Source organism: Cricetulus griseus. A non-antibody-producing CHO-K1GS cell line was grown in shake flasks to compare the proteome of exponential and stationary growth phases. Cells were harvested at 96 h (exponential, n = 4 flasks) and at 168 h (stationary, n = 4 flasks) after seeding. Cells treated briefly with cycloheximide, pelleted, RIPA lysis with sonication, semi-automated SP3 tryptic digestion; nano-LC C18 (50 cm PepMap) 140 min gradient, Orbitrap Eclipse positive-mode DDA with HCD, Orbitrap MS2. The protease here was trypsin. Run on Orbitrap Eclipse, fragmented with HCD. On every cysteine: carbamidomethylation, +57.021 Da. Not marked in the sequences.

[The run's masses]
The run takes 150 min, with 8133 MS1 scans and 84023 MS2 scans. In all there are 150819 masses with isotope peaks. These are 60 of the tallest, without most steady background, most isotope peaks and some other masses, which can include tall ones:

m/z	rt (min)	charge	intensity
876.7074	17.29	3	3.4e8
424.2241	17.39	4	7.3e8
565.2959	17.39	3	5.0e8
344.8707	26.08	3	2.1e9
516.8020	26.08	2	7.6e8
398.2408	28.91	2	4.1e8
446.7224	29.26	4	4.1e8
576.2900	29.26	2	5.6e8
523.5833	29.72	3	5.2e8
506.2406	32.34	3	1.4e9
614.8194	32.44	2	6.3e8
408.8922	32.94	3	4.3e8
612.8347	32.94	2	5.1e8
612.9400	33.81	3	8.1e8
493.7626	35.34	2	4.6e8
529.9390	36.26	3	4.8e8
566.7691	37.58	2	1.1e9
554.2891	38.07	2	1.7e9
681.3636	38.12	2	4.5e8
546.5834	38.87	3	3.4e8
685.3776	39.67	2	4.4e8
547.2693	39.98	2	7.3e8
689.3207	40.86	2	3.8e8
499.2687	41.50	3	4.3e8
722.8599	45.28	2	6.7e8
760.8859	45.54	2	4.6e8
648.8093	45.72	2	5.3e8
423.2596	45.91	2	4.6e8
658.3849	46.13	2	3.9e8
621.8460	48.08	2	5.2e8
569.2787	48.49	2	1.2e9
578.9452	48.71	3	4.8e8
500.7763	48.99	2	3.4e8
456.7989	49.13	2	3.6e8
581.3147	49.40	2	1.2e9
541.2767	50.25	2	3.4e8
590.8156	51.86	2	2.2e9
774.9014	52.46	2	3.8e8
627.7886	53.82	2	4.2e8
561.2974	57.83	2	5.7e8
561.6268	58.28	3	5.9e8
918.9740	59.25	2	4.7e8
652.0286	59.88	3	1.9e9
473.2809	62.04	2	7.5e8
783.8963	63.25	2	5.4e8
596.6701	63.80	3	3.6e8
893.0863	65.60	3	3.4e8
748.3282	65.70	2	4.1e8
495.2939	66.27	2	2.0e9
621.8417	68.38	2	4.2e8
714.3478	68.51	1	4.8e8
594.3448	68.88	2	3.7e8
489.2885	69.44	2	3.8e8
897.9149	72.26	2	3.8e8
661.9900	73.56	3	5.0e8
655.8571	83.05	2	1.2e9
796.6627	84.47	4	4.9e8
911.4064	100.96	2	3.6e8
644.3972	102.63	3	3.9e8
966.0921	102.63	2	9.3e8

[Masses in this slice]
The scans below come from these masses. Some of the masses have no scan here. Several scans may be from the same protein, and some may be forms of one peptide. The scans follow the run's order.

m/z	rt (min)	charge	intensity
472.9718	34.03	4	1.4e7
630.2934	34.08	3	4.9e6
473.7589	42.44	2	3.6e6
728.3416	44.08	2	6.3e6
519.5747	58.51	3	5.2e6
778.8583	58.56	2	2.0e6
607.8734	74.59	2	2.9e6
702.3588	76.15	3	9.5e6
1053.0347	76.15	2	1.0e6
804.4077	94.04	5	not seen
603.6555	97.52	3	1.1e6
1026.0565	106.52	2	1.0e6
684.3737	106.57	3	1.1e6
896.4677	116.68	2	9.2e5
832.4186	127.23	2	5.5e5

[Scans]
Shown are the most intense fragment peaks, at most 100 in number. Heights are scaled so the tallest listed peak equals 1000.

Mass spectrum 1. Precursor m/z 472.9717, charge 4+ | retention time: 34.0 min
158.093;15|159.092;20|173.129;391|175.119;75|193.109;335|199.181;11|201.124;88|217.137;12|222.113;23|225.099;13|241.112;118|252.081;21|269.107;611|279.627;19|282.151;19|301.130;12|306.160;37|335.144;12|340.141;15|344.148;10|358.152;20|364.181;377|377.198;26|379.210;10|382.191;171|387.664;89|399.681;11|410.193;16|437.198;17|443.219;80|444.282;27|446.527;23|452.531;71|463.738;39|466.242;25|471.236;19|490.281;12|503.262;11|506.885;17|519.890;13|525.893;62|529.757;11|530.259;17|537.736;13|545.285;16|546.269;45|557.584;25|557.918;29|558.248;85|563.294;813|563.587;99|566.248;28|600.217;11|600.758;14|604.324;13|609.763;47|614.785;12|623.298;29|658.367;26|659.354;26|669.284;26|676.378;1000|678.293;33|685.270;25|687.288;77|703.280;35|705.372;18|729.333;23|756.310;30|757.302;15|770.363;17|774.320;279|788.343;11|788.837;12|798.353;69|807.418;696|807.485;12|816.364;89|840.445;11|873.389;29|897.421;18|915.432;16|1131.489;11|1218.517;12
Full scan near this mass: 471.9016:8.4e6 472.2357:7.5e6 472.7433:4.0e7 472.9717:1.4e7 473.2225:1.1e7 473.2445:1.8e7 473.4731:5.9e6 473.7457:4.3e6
Best hit: SLLGYHSGGGSVSEDHMR
Probability correct: 99%
Peak identities:
m/z 173.129: a_2
m/z 774.320: y_6
m/z 563.587: y_16³⁺
m/z 387.664: y_6²⁺
m/z 201.124: b_2
m/z 558.248: y_4
m/z 443.219: y_3
m/z 687.288: y_5
m/z 175.119: y_1
m/z 452.531: y_13³⁺
m/z 525.893: y_15³⁺
m/z 609.763: y_12²⁺
m/z 306.160: y_2
m/z 678.293: y_13²⁺
m/z 756.310: y_6-H2O
m/z 873.389: y_7
m/z 566.248: y_11²⁺
m/z 669.284: y_5-H2O
m/z 222.113: y_3²⁺
m/z 358.152: internal-GYH
m/z 279.627: y_4²⁺
m/z 471.236: internal-LGYH
m/z 506.885: y_14³⁺
m/z 437.198: y_7²⁺
m/z 757.302: y_6-NH3
m/z 158.093: y_1-NH3
m/z 600.758: y_12-H2O²⁺
m/z 537.736: y_10²⁺
m/z 335.144: y_5-H2O²⁺
m/z 1218.517: y_12
m/z 1131.489: y_11
m/z 344.148: y_5²⁺
Probably co-isolated: HMLPSGFR, charge 2, m/z 472.74; its peaks: b_2 269.107, y_3 379.210, b_3 382.191, y_4 466.242, y_5 563.294, b_6 623.298, y_6 676.378, b_7 770.363, y_7 807.418

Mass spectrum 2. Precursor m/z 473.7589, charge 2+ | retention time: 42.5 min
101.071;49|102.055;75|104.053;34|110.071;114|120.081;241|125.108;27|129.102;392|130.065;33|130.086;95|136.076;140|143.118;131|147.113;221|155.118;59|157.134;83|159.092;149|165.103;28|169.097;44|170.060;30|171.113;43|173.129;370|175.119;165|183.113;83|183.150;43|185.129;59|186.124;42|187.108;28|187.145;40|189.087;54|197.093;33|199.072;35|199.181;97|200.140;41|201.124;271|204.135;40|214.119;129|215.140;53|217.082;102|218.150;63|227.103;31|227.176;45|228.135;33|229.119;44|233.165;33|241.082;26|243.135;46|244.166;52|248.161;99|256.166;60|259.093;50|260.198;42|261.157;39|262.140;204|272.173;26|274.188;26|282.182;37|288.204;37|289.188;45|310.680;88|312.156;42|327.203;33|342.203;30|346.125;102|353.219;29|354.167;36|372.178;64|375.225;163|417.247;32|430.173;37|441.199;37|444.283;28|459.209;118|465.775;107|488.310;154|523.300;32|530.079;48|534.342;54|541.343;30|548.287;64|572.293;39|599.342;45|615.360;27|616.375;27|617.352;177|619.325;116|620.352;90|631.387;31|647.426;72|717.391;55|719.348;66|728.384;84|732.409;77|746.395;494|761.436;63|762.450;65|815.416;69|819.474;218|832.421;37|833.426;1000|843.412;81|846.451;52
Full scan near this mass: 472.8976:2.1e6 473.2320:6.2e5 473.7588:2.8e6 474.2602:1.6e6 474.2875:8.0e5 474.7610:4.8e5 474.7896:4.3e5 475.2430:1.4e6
Best hit: LSEELLDK
Probability correct: 99%
Peak identities:
m/z 833.426: y_7
m/z 746.395: y_6
m/z 129.102: y_1-H2O
m/z 173.129: a_2
m/z 201.124: b_2
m/z 147.113: y_1
m/z 262.140: y_2
m/z 617.352: y_5
m/z 375.225: y_3
m/z 488.310: y_4
m/z 459.209: b_4
m/z 217.082: internal-SE
m/z 346.125: internal-SEE
m/z 199.181: internal-LL-CO
m/z 130.086: y_1-NH3
m/z 728.384: y_6-H2O
m/z 183.113: b_2-H2O
m/z 102.055: immonium E
m/z 815.416: y_7-H2O
m/z 372.178: internal-EEL
m/z 189.087: internal-SE-CO
m/z 215.140: internal-EL-CO
m/z 259.093: internal-EE
m/z 243.135: internal-EL
m/z 227.176: internal-LL
m/z 599.342: y_5-H2O
m/z 229.119: internal-LD
m/z 312.156: b_3-H2O
m/z 572.293: b_5
m/z 441.199: b_4-H2O
m/z 354.167: internal-EEL-H2O
m/z 199.072: internal-SE-H2O
m/z 342.203: internal-LLD
m/z 241.082: internal-EE-H2O

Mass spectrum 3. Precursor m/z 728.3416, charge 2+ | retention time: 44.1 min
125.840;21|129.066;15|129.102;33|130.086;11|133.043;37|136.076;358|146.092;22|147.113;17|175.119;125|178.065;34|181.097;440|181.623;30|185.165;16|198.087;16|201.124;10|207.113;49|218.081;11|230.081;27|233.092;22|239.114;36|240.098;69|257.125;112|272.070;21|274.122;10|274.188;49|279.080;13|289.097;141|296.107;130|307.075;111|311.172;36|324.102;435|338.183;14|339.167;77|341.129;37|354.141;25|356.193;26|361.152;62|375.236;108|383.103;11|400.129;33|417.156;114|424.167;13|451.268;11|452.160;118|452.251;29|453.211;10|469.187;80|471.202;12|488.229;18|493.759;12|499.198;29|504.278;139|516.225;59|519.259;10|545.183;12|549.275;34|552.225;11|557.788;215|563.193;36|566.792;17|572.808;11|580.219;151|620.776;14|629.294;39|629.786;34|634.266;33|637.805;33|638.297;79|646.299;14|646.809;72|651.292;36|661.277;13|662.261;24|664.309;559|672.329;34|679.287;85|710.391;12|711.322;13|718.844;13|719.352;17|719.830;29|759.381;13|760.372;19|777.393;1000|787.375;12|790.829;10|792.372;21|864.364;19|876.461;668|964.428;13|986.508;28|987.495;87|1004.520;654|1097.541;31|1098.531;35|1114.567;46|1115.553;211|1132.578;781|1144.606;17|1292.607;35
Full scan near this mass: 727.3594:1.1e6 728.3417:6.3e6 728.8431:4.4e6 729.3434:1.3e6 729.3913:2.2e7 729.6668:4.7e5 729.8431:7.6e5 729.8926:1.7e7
Best hit: YCQQVLCETVR
Probability correct: 99%
Peak identities:
m/z 777.393: y_6
m/z 1132.578: y_9
m/z 876.461: y_7
m/z 1004.520: y_8
m/z 664.309: y_5
m/z 324.102: b_2
m/z 136.076: immonium Y
m/z 557.788: y_9-H2O²⁺
m/z 1115.553: y_9-NH3
m/z 580.219: b_4
m/z 289.097: internal-CQ
m/z 504.278: y_4
m/z 296.107: a_2
m/z 175.119: y_1
m/z 452.160: b_3
m/z 417.156: internal-CQQ
m/z 257.125: internal-QQ
m/z 375.236: y_3
m/z 987.495: y_8-NH3
m/z 679.287: b_5
m/z 638.297: y_10-NH3²⁺
m/z 646.809: y_10²⁺
m/z 516.225: internal-CQQV
m/z 274.188: y_2
m/z 1114.567: y_9-H2O
m/z 133.043: immonium C(cam)
m/z 651.292: a_5
m/z 563.193: b_4-NH3
m/z 1292.607: y_10
m/z 637.805: y_10-H2O²⁺
m/z 719.830: prec-NH3²⁺
m/z 986.508: y_8-H2O
m/z 356.193: internal-QQV
m/z 662.261: b_5-NH3
m/z 792.372: b_6
m/z 760.372: y_6-NH3
m/z 566.792: y_9²⁺
m/z 646.299: y_5-H2O
m/z 424.167: a_3
m/z 661.277: b_5-H2O
m/z 759.381: y_6-H2O
m/z 493.759: y_8-H2O²⁺
m/z 552.225: a_4
m/z 201.124: internal-TV
m/z 274.122: internal-LC

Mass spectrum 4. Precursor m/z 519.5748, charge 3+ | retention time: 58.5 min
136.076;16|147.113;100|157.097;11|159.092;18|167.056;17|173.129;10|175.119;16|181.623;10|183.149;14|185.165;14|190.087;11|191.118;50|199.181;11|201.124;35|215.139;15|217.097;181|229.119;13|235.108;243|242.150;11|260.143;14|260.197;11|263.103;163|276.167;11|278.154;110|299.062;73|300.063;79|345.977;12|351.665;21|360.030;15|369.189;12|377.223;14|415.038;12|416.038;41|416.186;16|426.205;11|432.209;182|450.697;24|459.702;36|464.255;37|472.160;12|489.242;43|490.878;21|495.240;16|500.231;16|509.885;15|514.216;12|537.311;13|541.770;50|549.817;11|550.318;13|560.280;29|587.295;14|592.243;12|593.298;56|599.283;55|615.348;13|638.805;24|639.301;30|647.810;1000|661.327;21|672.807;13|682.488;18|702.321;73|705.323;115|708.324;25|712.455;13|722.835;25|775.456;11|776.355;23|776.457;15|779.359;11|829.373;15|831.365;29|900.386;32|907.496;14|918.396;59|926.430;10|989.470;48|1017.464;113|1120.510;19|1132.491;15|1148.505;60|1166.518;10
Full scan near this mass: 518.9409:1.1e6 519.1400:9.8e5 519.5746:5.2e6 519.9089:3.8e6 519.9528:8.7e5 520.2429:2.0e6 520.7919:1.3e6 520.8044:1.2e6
Best hit: FDPDRFADESVMK
Probability correct: 99%
Peak identities:
m/z 647.810: y_11²⁺
m/z 235.108: a_2
m/z 432.209: y_11³⁺
m/z 263.103: b_2
m/z 705.323: y_12²⁺
m/z 278.154: y_2
m/z 147.113: y_1
m/z 702.321: internal-PDRFAD
m/z 593.298: y_5
m/z 599.283: y_10²⁺
m/z 541.770: y_9²⁺
m/z 464.255: y_4
m/z 639.301: y_11-NH3²⁺
m/z 708.324: y_6
m/z 638.805: y_11-H2O²⁺
m/z 377.223: y_3
m/z 260.143: y_2-H2O
m/z 587.295: internal-PDRFA
m/z 369.189: internal-PDR
m/z 779.359: y_7
m/z 926.430: y_8
Probably co-isolated: IKLQIWDTAGQER, charge 3, m/z 519.95; its peaks: y_1 175.119, y_4 489.242, y_5 560.280, y_6 661.327, y_7 776.355

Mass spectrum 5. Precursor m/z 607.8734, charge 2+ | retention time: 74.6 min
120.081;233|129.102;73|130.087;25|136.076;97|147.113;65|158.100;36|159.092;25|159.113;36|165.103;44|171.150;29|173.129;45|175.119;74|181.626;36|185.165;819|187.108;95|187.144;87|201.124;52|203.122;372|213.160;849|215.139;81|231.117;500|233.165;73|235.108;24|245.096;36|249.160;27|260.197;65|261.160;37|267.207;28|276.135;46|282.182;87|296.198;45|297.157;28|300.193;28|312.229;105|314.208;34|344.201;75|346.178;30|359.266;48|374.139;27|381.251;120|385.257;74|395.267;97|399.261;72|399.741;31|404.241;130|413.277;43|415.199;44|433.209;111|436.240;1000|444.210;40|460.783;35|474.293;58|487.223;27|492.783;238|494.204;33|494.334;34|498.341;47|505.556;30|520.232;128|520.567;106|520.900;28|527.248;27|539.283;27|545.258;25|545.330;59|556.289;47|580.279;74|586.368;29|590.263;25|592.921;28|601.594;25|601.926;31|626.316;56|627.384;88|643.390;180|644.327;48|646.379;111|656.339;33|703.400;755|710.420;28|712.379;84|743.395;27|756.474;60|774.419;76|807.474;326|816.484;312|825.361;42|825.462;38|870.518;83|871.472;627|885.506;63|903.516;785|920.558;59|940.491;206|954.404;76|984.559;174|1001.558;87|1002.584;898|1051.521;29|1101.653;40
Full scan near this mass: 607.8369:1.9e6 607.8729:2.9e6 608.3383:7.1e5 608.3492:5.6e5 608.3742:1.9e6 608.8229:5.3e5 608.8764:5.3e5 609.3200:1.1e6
Best hit: LVVSLGTADVLK
Probability correct: 99%
Peak identities:
m/z 1002.584: y_10
m/z 213.160: b_2
m/z 185.165: a_2
m/z 903.516: y_9
m/z 703.400: y_7
m/z 816.484: y_8
m/z 381.251: b_4-H2O
m/z 646.379: y_6
m/z 312.229: b_3
m/z 187.108: internal-VS
m/z 282.182: internal-VSL-H2O
m/z 129.102: y_1-H2O
m/z 399.261: b_4
m/z 260.197: y_2
m/z 147.113: y_1
m/z 885.506: y_9-H2O
m/z 545.330: y_5
m/z 474.293: y_4
m/z 201.124: internal-SL
m/z 359.266: y_3
m/z 173.129: internal-SL-CO
m/z 1101.653: y_11
m/z 159.113: internal-VS-CO
m/z 494.334: b_5-H2O
m/z 399.741: y_8-H2O²⁺
m/z 300.193: internal-VSL
m/z 130.087: y_1-NH3
Probably co-isolated: MVLPM[+15.9949]ELPIR, charge 2, m/z 607.84; its peaks: y_1 175.119, b_2 231.117, b_3 344.201, y_3 385.257, y_4 498.341, y_5 627.384, y_6 774.419, y_7 871.472, y_8 984.559

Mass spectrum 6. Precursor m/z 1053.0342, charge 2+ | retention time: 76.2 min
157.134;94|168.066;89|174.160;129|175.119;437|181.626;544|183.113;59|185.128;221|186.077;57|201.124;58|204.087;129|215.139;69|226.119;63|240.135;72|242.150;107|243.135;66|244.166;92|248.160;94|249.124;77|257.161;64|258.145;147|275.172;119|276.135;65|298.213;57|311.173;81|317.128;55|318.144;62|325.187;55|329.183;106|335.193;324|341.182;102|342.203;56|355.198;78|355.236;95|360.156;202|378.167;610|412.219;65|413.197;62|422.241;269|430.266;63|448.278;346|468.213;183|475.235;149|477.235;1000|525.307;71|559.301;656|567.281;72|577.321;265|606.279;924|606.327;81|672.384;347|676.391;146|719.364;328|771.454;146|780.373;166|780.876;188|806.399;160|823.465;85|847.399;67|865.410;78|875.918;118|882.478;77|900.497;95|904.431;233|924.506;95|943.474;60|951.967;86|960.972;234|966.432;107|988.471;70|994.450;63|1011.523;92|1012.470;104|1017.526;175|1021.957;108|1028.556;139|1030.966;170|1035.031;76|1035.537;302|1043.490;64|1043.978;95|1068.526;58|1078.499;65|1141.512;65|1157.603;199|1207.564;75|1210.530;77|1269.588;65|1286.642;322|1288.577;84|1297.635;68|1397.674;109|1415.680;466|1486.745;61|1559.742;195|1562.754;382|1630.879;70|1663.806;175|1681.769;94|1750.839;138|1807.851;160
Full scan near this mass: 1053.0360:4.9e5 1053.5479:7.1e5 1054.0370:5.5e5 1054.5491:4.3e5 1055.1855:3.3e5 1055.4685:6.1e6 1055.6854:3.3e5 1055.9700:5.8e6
Best hit: LALGSTFEEEQEVIHFQK
Probability correct: 99%
Peak identities:
m/z 559.301: y_4
m/z 378.167: internal-TFE
m/z 1415.680: y_11
m/z 1562.754: y_12
m/z 672.384: y_5
m/z 1286.642: y_10
m/z 422.241: y_3
m/z 960.972: y_16²⁺
m/z 904.431: y_15²⁺
m/z 185.128: b_2
m/z 360.156: internal-TFE-H2O
m/z 1157.603: y_9
m/z 1663.806: y_13
m/z 1807.851: y_15
m/z 258.145: y_2-NH3
m/z 771.454: y_6
m/z 1028.556: y_8
m/z 1750.839: y_14
m/z 275.172: y_2
m/z 875.918: y_14²⁺
m/z 1397.674: y_11-H2O
m/z 242.150: internal-ALG
m/z 329.183: internal-ALGS
m/z 900.497: y_7
m/z 355.236: b_4
m/z 157.134: a_2
m/z 1011.523: y_8-NH3
m/z 951.967: y_16-H2O²⁺
m/z 882.478: y_7-H2O
m/z 525.307: b_6-H2O
m/z 257.161: y_2-H2O
m/z 413.197: internal-HFQ
m/z 298.213: b_3
m/z 342.203: internal-EVI

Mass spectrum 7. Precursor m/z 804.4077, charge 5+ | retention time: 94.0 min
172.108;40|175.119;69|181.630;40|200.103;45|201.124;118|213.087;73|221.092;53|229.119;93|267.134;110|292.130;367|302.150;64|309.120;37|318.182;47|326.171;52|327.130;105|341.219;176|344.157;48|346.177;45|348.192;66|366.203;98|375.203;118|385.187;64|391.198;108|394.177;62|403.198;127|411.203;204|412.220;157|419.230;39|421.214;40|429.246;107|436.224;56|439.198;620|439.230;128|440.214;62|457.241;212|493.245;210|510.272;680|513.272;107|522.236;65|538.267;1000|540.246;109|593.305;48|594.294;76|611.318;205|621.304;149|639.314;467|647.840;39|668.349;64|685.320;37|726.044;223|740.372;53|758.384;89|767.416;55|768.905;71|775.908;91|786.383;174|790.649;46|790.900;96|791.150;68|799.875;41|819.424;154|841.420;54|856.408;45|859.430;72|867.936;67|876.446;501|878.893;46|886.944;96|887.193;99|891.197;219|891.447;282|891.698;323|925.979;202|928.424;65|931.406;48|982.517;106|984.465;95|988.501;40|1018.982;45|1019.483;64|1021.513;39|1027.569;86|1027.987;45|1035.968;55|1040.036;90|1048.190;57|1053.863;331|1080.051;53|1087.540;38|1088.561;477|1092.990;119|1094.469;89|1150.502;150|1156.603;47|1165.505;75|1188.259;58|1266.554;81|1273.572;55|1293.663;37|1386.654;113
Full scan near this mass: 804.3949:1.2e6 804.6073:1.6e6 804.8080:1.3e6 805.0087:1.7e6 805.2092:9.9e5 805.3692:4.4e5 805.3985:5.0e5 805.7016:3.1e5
Best hit: QASGIPGFTPTEEKDGNLPDIVNSGSLHEFLVNLHER
Probability correct: 99%
Peak identities:
m/z 876.446: y_15²⁺
m/z 1088.561: y_19²⁺
m/z 1053.863: y_28³⁺
m/z 726.044: y_19³⁺
m/z 457.241: b_5
m/z 611.318: b_7
m/z 925.979: y_16²⁺
m/z 819.424: y_14²⁺
m/z 439.230: b_5-H2O
m/z 403.198: internal-PGFT
m/z 375.203: y_6-H2O²⁺
m/z 429.246: a_5
m/z 982.517: y_17²⁺
m/z 327.130: b_4-NH3
m/z 775.908: y_13²⁺
m/z 1040.036: y_18²⁺
m/z 758.384: b_8
m/z 1027.569: y_8
m/z 594.294: b_7-NH3
m/z 859.430: b_9
m/z 175.119: y_1
m/z 867.936: y_15-NH3²⁺
m/z 302.150: internal-PGF
m/z 1019.483: b_20-NH3²⁺
m/z 668.349: y_5
m/z 440.214: b_5-NH3
m/z 767.416: y_6
m/z 841.420: b_9-H2O
m/z 1080.051: y_19-NH3²⁺
m/z 740.372: b_8-H2O
m/z 326.171: internal-LPD
m/z 344.157: b_4
m/z 593.305: b_7-H2O
m/z 1156.603: y_9
m/z 1027.987: b_20²⁺
m/z 200.103: b_2
m/z 346.177: internal-FTP
m/z 856.408: b_17-H2O²⁺
m/z 1018.982: b_20-H2O²⁺
m/z 799.875: b_16-NH3²⁺
m/z 172.108: a_2
m/z 1021.513: y_27³⁺
m/z 1087.540: y_29³⁺
m/z 1293.663: y_10

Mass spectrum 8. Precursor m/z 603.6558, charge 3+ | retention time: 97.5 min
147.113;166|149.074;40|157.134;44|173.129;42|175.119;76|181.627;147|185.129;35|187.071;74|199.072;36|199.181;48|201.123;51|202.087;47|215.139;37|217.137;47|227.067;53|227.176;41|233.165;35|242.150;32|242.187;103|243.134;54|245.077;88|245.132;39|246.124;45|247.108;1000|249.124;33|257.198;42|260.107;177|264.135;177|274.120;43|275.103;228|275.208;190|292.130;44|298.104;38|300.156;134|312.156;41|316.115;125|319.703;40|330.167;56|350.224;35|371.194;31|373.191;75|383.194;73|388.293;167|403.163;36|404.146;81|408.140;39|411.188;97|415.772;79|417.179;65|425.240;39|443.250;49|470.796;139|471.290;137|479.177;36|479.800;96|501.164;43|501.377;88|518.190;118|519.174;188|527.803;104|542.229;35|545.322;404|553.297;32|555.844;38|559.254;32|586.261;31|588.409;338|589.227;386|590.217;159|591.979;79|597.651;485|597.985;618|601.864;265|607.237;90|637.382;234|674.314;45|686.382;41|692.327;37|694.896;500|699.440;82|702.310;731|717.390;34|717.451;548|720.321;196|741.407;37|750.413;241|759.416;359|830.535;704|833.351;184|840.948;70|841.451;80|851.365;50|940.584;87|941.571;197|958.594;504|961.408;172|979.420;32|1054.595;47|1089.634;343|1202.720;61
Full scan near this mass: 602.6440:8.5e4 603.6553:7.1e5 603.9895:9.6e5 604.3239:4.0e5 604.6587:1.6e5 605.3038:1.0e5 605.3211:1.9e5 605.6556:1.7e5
Best hit: QYEDALMQLESILKK
Probability correct: 99%
Peak identities:
m/z 702.310: b_6-H2O
m/z 830.535: y_7
m/z 597.985: prec-H2O³⁺ iso1
m/z 717.451: y_6
m/z 958.594: y_8
m/z 694.896: y_12²⁺
m/z 597.651: prec-H2O³⁺
m/z 545.322: y_9²⁺
m/z 589.227: b_5-H2O
m/z 759.416: y_13²⁺
m/z 1089.634: y_9
m/z 588.409: y_5
m/z 601.864: y_10²⁺
m/z 750.413: y_13-H2O²⁺
m/z 637.382: y_11²⁺
m/z 275.103: b_2-NH3
m/z 941.571: y_8-NH3
m/z 720.321: b_6
m/z 275.208: y_2
m/z 519.174: b_4-NH3
m/z 833.351: b_7-H2O
m/z 264.135: a_2
m/z 260.107: internal-MQ
m/z 961.408: b_8-H2O
m/z 388.293: y_3
m/z 147.113: y_1
m/z 470.796: y_8-H2O²⁺
m/z 471.290: y_8-NH3²⁺
m/z 300.156: internal-DAL
m/z 316.115: internal-EDA
m/z 518.190: b_4-H2O
m/z 242.187: internal-LK
m/z 479.800: y_8²⁺
m/z 607.237: b_5
m/z 501.377: y_4
m/z 245.077: internal-ED
m/z 940.584: y_8-H2O
m/z 699.440: y_6-H2O
m/z 404.146: b_3-NH3
m/z 841.451: y_14²⁺ iso1
m/z 415.772: y_7²⁺
m/z 373.191: internal-LMQ
m/z 187.071: internal-DA
m/z 840.948: y_14²⁺
m/z 1202.720: y_10
m/z 330.167: internal-LES
m/z 243.134: internal-LE
m/z 227.067: internal-ED-H2O
m/z 201.123: internal-SI
m/z 851.365: b_7
m/z 443.250: internal-LESI
m/z 199.181: internal-IL-CO
m/z 217.137: internal-LM-CO
m/z 157.134: internal-AL-CO
m/z 292.130: b_2
m/z 274.120: b_2-H2O
m/z 257.198: y_2-H2O
m/z 173.129: internal-SI-CO
m/z 227.176: internal-IL
m/z 312.156: internal-LES-H2O
m/z 686.382: y_12-NH3²⁺
m/z 408.140: internal-YED
m/z 245.132: internal-LM
m/z 298.104: internal-EDA-H2O
m/z 692.327: a_6
m/z 215.139: internal-LE-CO
m/z 479.177: internal-YEDA
m/z 403.163: b_3-H2O
m/z 185.129: internal-AL
m/z 350.224: y_6-H2O²⁺
m/z 242.150: internal-QL
m/z 979.420: b_8
m/z 371.194: internal-QLE

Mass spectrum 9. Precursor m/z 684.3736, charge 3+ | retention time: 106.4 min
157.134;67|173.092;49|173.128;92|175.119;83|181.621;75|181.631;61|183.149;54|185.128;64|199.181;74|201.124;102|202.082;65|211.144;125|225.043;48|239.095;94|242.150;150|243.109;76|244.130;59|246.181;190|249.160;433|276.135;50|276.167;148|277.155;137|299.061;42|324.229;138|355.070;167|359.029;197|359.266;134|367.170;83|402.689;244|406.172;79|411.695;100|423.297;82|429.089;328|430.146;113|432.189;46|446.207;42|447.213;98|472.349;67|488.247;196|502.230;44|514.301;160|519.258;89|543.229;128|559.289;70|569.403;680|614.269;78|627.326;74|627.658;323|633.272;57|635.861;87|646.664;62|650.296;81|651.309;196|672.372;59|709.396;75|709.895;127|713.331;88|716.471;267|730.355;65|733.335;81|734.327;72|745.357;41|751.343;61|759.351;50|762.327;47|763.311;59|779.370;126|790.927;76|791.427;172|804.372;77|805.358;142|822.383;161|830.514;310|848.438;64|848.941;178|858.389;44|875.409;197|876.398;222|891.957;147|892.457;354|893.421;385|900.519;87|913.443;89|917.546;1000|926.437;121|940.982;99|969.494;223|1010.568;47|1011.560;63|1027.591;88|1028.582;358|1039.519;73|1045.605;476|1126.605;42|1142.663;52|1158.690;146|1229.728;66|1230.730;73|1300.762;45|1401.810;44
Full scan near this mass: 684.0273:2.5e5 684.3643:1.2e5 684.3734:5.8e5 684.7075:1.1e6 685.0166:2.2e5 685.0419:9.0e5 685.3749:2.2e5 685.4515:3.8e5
Best hit: LYGNAMTAALQSNFPLLVK
Probability correct: 99%
Peak identities:
m/z 917.546: y_8
m/z 569.403: y_5
m/z 1045.605: y_9
m/z 249.160: a_2
m/z 893.421: b_9
m/z 1028.582: y_9-NH3
m/z 830.514: y_7
m/z 716.471: y_6
m/z 876.398: b_9-NH3
m/z 875.409: b_9-H2O
m/z 246.181: y_2
m/z 822.383: b_8
m/z 514.301: y_9-H2O²⁺
m/z 242.150: internal-LQ
m/z 1158.690: y_10
m/z 805.358: b_8-NH3
m/z 324.229: internal-PLL
m/z 277.155: b_2
m/z 359.266: y_3
m/z 211.144: internal-PL
m/z 519.258: b_5
m/z 1027.591: y_9-H2O
m/z 900.519: y_8-NH3
m/z 423.297: internal-PLLV
m/z 650.296: b_6
m/z 733.335: b_7-H2O
m/z 406.172: internal-YGNA
m/z 804.372: b_8-H2O
m/z 243.109: internal-GNA
m/z 1230.730: y_11 iso1
m/z 157.134: internal-AL-CO
m/z 472.349: y_4
m/z 1229.728: y_11
m/z 202.082: internal-SN
m/z 185.128: internal-AL
m/z 751.343: b_7
m/z 244.130: internal-TAA
m/z 633.272: b_6-NH3
m/z 183.149: internal-PL-CO
m/z 173.092: internal-TA
m/z 1300.762: y_12
m/z 1401.810: y_13
m/z 502.230: b_5-NH3
m/z 446.207: internal-SNFP
Probably co-isolated: SLVDLQDELLFQYPDTR, charge 3, m/z 684.68; its peaks: y_1 175.119, b_2 201.124, y_2 276.167, y_4 488.247, y_5 651.309, y_6 779.370, y_7 926.437, y_8 1039.519, b_10 1126.605

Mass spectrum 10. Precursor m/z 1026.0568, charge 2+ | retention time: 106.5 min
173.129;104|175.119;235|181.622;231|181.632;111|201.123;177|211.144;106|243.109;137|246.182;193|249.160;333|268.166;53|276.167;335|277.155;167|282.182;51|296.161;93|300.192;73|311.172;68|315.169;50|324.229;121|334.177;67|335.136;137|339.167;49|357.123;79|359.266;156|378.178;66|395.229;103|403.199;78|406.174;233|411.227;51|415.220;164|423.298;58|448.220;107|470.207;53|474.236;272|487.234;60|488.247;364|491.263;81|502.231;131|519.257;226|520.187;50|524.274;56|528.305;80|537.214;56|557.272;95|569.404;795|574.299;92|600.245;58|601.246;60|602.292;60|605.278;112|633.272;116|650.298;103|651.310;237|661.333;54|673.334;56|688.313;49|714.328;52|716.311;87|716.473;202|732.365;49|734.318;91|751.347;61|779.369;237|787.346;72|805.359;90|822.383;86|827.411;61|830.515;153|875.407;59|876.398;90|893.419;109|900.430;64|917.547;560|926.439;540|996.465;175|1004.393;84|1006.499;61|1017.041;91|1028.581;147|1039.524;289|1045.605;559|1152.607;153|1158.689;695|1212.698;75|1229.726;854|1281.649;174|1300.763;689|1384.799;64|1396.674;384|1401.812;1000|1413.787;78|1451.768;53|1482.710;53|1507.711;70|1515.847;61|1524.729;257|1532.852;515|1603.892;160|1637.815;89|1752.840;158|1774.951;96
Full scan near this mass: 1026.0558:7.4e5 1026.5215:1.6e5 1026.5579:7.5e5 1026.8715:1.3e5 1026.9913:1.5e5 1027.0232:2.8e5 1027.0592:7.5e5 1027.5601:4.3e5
Same neutral mass as scan 9, at another charge and at about the same time. Recurring here: scan 9's y_6, y_7, y_8, y_9, y_10, y_11, y_12 and y_13.
Best hit: LYGNAMTAALQSNFPLLVK
Probability correct: 99%
Peak identities:
m/z 1401.812: y_13
m/z 1229.726: y_11
m/z 569.404: y_5
m/z 1158.689: y_10
m/z 1300.763: y_12
m/z 917.547: y_8
m/z 1045.605: y_9
m/z 1532.852: y_14
m/z 249.160: a_2
m/z 406.174: internal-YGNA
m/z 519.257: b_5
m/z 716.473: y_6
m/z 246.182: y_2
m/z 277.155: b_2
m/z 1603.892: y_15
m/z 359.266: y_3
m/z 830.515: y_7
m/z 1028.581: y_9-NH3
m/z 335.136: internal-YGN
m/z 243.109: internal-GNA
m/z 502.231: b_5-NH3
m/z 324.229: internal-PLL
m/z 633.272: b_6-NH3
m/z 893.419: b_9
m/z 448.220: b_4
m/z 211.144: internal-PL
m/z 650.298: b_6
m/z 1774.951: y_17
m/z 734.318: b_7-NH3
m/z 1017.041: prec-H2O²⁺
m/z 805.359: b_8-NH3
m/z 876.398: b_9-NH3
m/z 822.383: b_8
m/z 491.263: a_5
m/z 1212.698: y_11-NH3
m/z 334.177: b_3
m/z 751.347: b_7
m/z 1006.499: b_10
m/z 875.407: b_9-H2O
m/z 423.298: internal-PLLV
m/z 1482.710: b_14
Probably co-isolated: SLVDLQDELLFQYPDTR, charge 2, m/z 1026.52; its peaks: y_1 175.119, b_2 201.123, y_2 276.167, b_3 300.192, b_4 415.220, y_4 488.247, b_5 528.305, y_5 651.310, y_6 779.369, b_8 900.430, y_7 926.439, y_8 1039.524, y_9 1152.607, y_10 1281.649, y_11 1396.674, y_12 1524.729, y_13 1637.815, y_14 1752.840

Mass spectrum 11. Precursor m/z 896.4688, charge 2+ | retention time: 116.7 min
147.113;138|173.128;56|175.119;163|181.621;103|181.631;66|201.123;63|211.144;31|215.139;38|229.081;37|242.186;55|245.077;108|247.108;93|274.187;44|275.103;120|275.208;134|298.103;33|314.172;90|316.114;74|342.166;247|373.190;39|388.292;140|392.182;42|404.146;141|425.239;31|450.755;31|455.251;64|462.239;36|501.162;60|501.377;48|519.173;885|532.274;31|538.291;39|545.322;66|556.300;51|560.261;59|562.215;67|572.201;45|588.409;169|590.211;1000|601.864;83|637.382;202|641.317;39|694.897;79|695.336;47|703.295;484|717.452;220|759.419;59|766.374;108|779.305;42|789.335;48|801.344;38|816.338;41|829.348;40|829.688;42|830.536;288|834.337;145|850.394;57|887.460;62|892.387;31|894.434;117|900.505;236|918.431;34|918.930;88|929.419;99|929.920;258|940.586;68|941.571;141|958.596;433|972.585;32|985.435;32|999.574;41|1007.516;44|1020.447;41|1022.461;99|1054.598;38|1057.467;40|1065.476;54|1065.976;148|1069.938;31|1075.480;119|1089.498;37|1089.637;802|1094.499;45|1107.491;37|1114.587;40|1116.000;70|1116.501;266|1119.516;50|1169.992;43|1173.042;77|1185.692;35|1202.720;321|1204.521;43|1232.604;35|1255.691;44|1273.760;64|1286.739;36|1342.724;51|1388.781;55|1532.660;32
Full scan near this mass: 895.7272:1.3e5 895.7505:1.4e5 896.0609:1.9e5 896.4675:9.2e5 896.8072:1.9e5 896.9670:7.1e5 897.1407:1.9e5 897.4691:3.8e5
Compared with scan 8, the neutral mass is about 17.02 Da lighter. Shared peaks include that scan's y_8, y_9, y_9²⁺, y_10, y_10²⁺, y_11²⁺, y_12²⁺ and y_13²⁺. Moved by the same mass: that scan's b_2 to 275.103, b_5 to 590.211, b_6 to 703.295, b_7 to 834.337.
Best hit: [-17.0265]-QYEDALMQLESILKK
Probability correct: 99%
Peak identities:
m/z 590.211: b_5
m/z 519.173: b_4
m/z 1089.637: y_9
m/z 703.295: b_6
m/z 958.596: y_8
m/z 1202.720: y_10
m/z 830.536: y_7
m/z 717.452: y_6
m/z 637.382: y_11²⁺
m/z 588.409: y_5
m/z 834.337: b_7
m/z 404.146: b_3
m/z 941.571: y_8-NH3
m/z 388.292: y_3
m/z 147.113: y_1
m/z 275.208: y_2
m/z 275.103: b_2
m/z 1075.480: b_9
m/z 245.077: internal-ED
m/z 247.108: a_2
m/z 601.864: y_10²⁺
m/z 694.897: y_12²⁺
m/z 316.114: internal-EDA
m/z 940.586: y_8-H2O
m/z 562.215: a_5
m/z 545.322: y_9²⁺
m/z 1273.760: y_11
m/z 201.123: internal-SI
m/z 887.460: prec-H2O²⁺
m/z 501.162: b_4-H2O
m/z 759.419: y_13²⁺
m/z 173.128: internal-SI-CO
m/z 1388.781: y_12
m/z 242.186: internal-LK
m/z 501.377: y_4
m/z 572.201: b_5-H2O
m/z 1204.521: b_10
m/z 1057.467: b_9-H2O
m/z 373.190: internal-LMQ
m/z 1185.692: y_10-NH3
m/z 298.103: internal-EDA-H2O

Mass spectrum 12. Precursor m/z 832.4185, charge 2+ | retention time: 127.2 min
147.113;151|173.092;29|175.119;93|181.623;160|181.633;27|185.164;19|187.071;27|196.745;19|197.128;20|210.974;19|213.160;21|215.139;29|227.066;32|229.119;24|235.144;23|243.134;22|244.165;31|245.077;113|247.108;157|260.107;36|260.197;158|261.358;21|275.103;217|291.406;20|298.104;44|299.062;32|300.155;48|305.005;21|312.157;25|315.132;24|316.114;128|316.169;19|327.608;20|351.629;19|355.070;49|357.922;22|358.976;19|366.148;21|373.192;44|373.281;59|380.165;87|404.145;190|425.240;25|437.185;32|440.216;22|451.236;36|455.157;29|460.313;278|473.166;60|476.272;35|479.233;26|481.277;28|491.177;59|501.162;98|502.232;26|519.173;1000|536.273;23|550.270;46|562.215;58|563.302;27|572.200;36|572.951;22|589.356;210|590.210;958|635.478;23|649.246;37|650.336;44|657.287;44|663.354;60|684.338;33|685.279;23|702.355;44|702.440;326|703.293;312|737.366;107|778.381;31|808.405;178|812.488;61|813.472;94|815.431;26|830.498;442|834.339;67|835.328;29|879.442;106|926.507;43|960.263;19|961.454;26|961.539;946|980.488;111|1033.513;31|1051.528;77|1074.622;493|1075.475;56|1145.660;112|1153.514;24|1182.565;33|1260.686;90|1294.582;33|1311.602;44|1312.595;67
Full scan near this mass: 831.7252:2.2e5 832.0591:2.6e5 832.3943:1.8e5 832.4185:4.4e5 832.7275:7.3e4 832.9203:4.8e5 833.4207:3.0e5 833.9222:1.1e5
Compared with scan 11, the neutral mass is about 128.10 Da lighter. The peaks in common include scan 11's b_2, b_3, b_4, b_5, b_6, b_7, b_9 and y_1. Shifted by that mass: scan 11's y_3 to 260.197 (y_2 here), y_4 to 373.281 (y_3 here), y_5 to 460.313 (y_4 here), y_6 to 589.356 (y_5 here), y_7 to 702.440 (y_6 here).
Best hit: [-17.0265]-QYEDALMQLESILK
Probability correct: 99%
Peak identities:
m/z 519.173: b_4
m/z 590.210: b_5
m/z 961.539: y_8
m/z 1074.622: y_9
m/z 830.498: y_7
m/z 702.440: y_6
m/z 703.293: b_6
m/z 460.313: y_4
m/z 275.103: b_2
m/z 589.356: y_5
m/z 404.145: b_3
m/z 260.197: y_2
m/z 247.108: a_2
m/z 147.113: y_1
m/z 316.114: internal-EDA
m/z 245.077: internal-ED
m/z 1145.660: y_10
m/z 501.162: b_4-H2O
m/z 813.472: y_7-NH3
m/z 1260.686: y_11
m/z 834.339: b_7
m/z 812.488: y_7-H2O
m/z 373.281: y_3
m/z 491.177: a_4
m/z 562.215: a_5
m/z 1075.475: b_9
m/z 300.155: internal-DAL
m/z 373.192: internal-LMQ
m/z 298.104: internal-EDA-H2O
m/z 572.200: b_5-H2O
m/z 260.107: internal-MQ
m/z 227.066: internal-ED-H2O
m/z 215.139: internal-LE-CO
m/z 481.277: y_8²⁺
m/z 187.071: internal-DA
m/z 502.232: internal-MQLE
m/z 685.279: b_6-H2O
m/z 243.134: internal-LE
m/z 316.169: internal-ALM

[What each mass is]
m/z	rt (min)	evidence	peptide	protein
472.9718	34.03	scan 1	SLLGYHSGGGSVSEDHMR	Cytochrome P450 20A1 isoform X3 (A0A9J7F765)
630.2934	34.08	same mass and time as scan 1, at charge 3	SLLGYHSGGGSVSEDHMR	Cytochrome P450 20A1 isoform X3 (A0A9J7F765)
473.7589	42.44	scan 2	LSEELLDK	Cytochrome P450 20A1 isoform X3 (A0A9J7F765)
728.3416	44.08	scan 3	YCQQVLCETVR	Cytochrome P450 20A1 isoform X3 (A0A9J7F765)
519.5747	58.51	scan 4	FDPDRFADESVMK	Cytochrome P450 20A1 isoform X3 (A0A9J7F765)
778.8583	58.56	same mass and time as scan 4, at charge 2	FDPDRFADESVMK	Cytochrome P450 20A1 isoform X3 (A0A9J7F765)
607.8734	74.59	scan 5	LVVSLGTADVLK	Cytochrome P450 20A1 isoform X3 (A0A9J7F765)
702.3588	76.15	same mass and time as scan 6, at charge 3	LALGSTFEEEQEVIHFQK	Cytochrome P450 20A1 isoform X3 (A0A9J7F765)
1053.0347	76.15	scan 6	LALGSTFEEEQEVIHFQK	Cytochrome P450 20A1 isoform X3 (A0A9J7F765)
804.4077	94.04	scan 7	QASGIPGFTPTEEKDGNLPDIVNSGSLHEFLVNLHER	Cytochrome P450 20A1 isoform X3 (A0A9J7F765)
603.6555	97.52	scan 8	QYEDALMQLESILKK	Cytochrome P450 20A1 isoform X3 (A0A9J7F765)
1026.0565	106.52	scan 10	LYGNAMTAALQSNFPLLVK	Cytochrome P450 20A1 isoform X3 (A0A9J7F765)
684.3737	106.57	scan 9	LYGNAMTAALQSNFPLLVK	Cytochrome P450 20A1 isoform X3 (A0A9J7F765)
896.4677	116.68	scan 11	[-17.0265]-QYEDALMQLESILKK	Cytochrome P450 20A1 isoform X3 (A0A9J7F765)
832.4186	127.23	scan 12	[-17.0265]-QYEDALMQLESILK	Cytochrome P450 20A1 isoform X3 (A0A9J7F765)

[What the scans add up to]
- Scans 1, 2, 3, 4, 5, 6, 7, 8, 9, 10, 11 and 12: 10 peptides of Cytochrome P450 20A1 isoform X3 (LOC100768685, A0A9J7F765). These scans cover residues 36-72, 85-96, 114-131, 134-160, 187-204, 231-245, 333-343 and 392-404 of its 470 residues.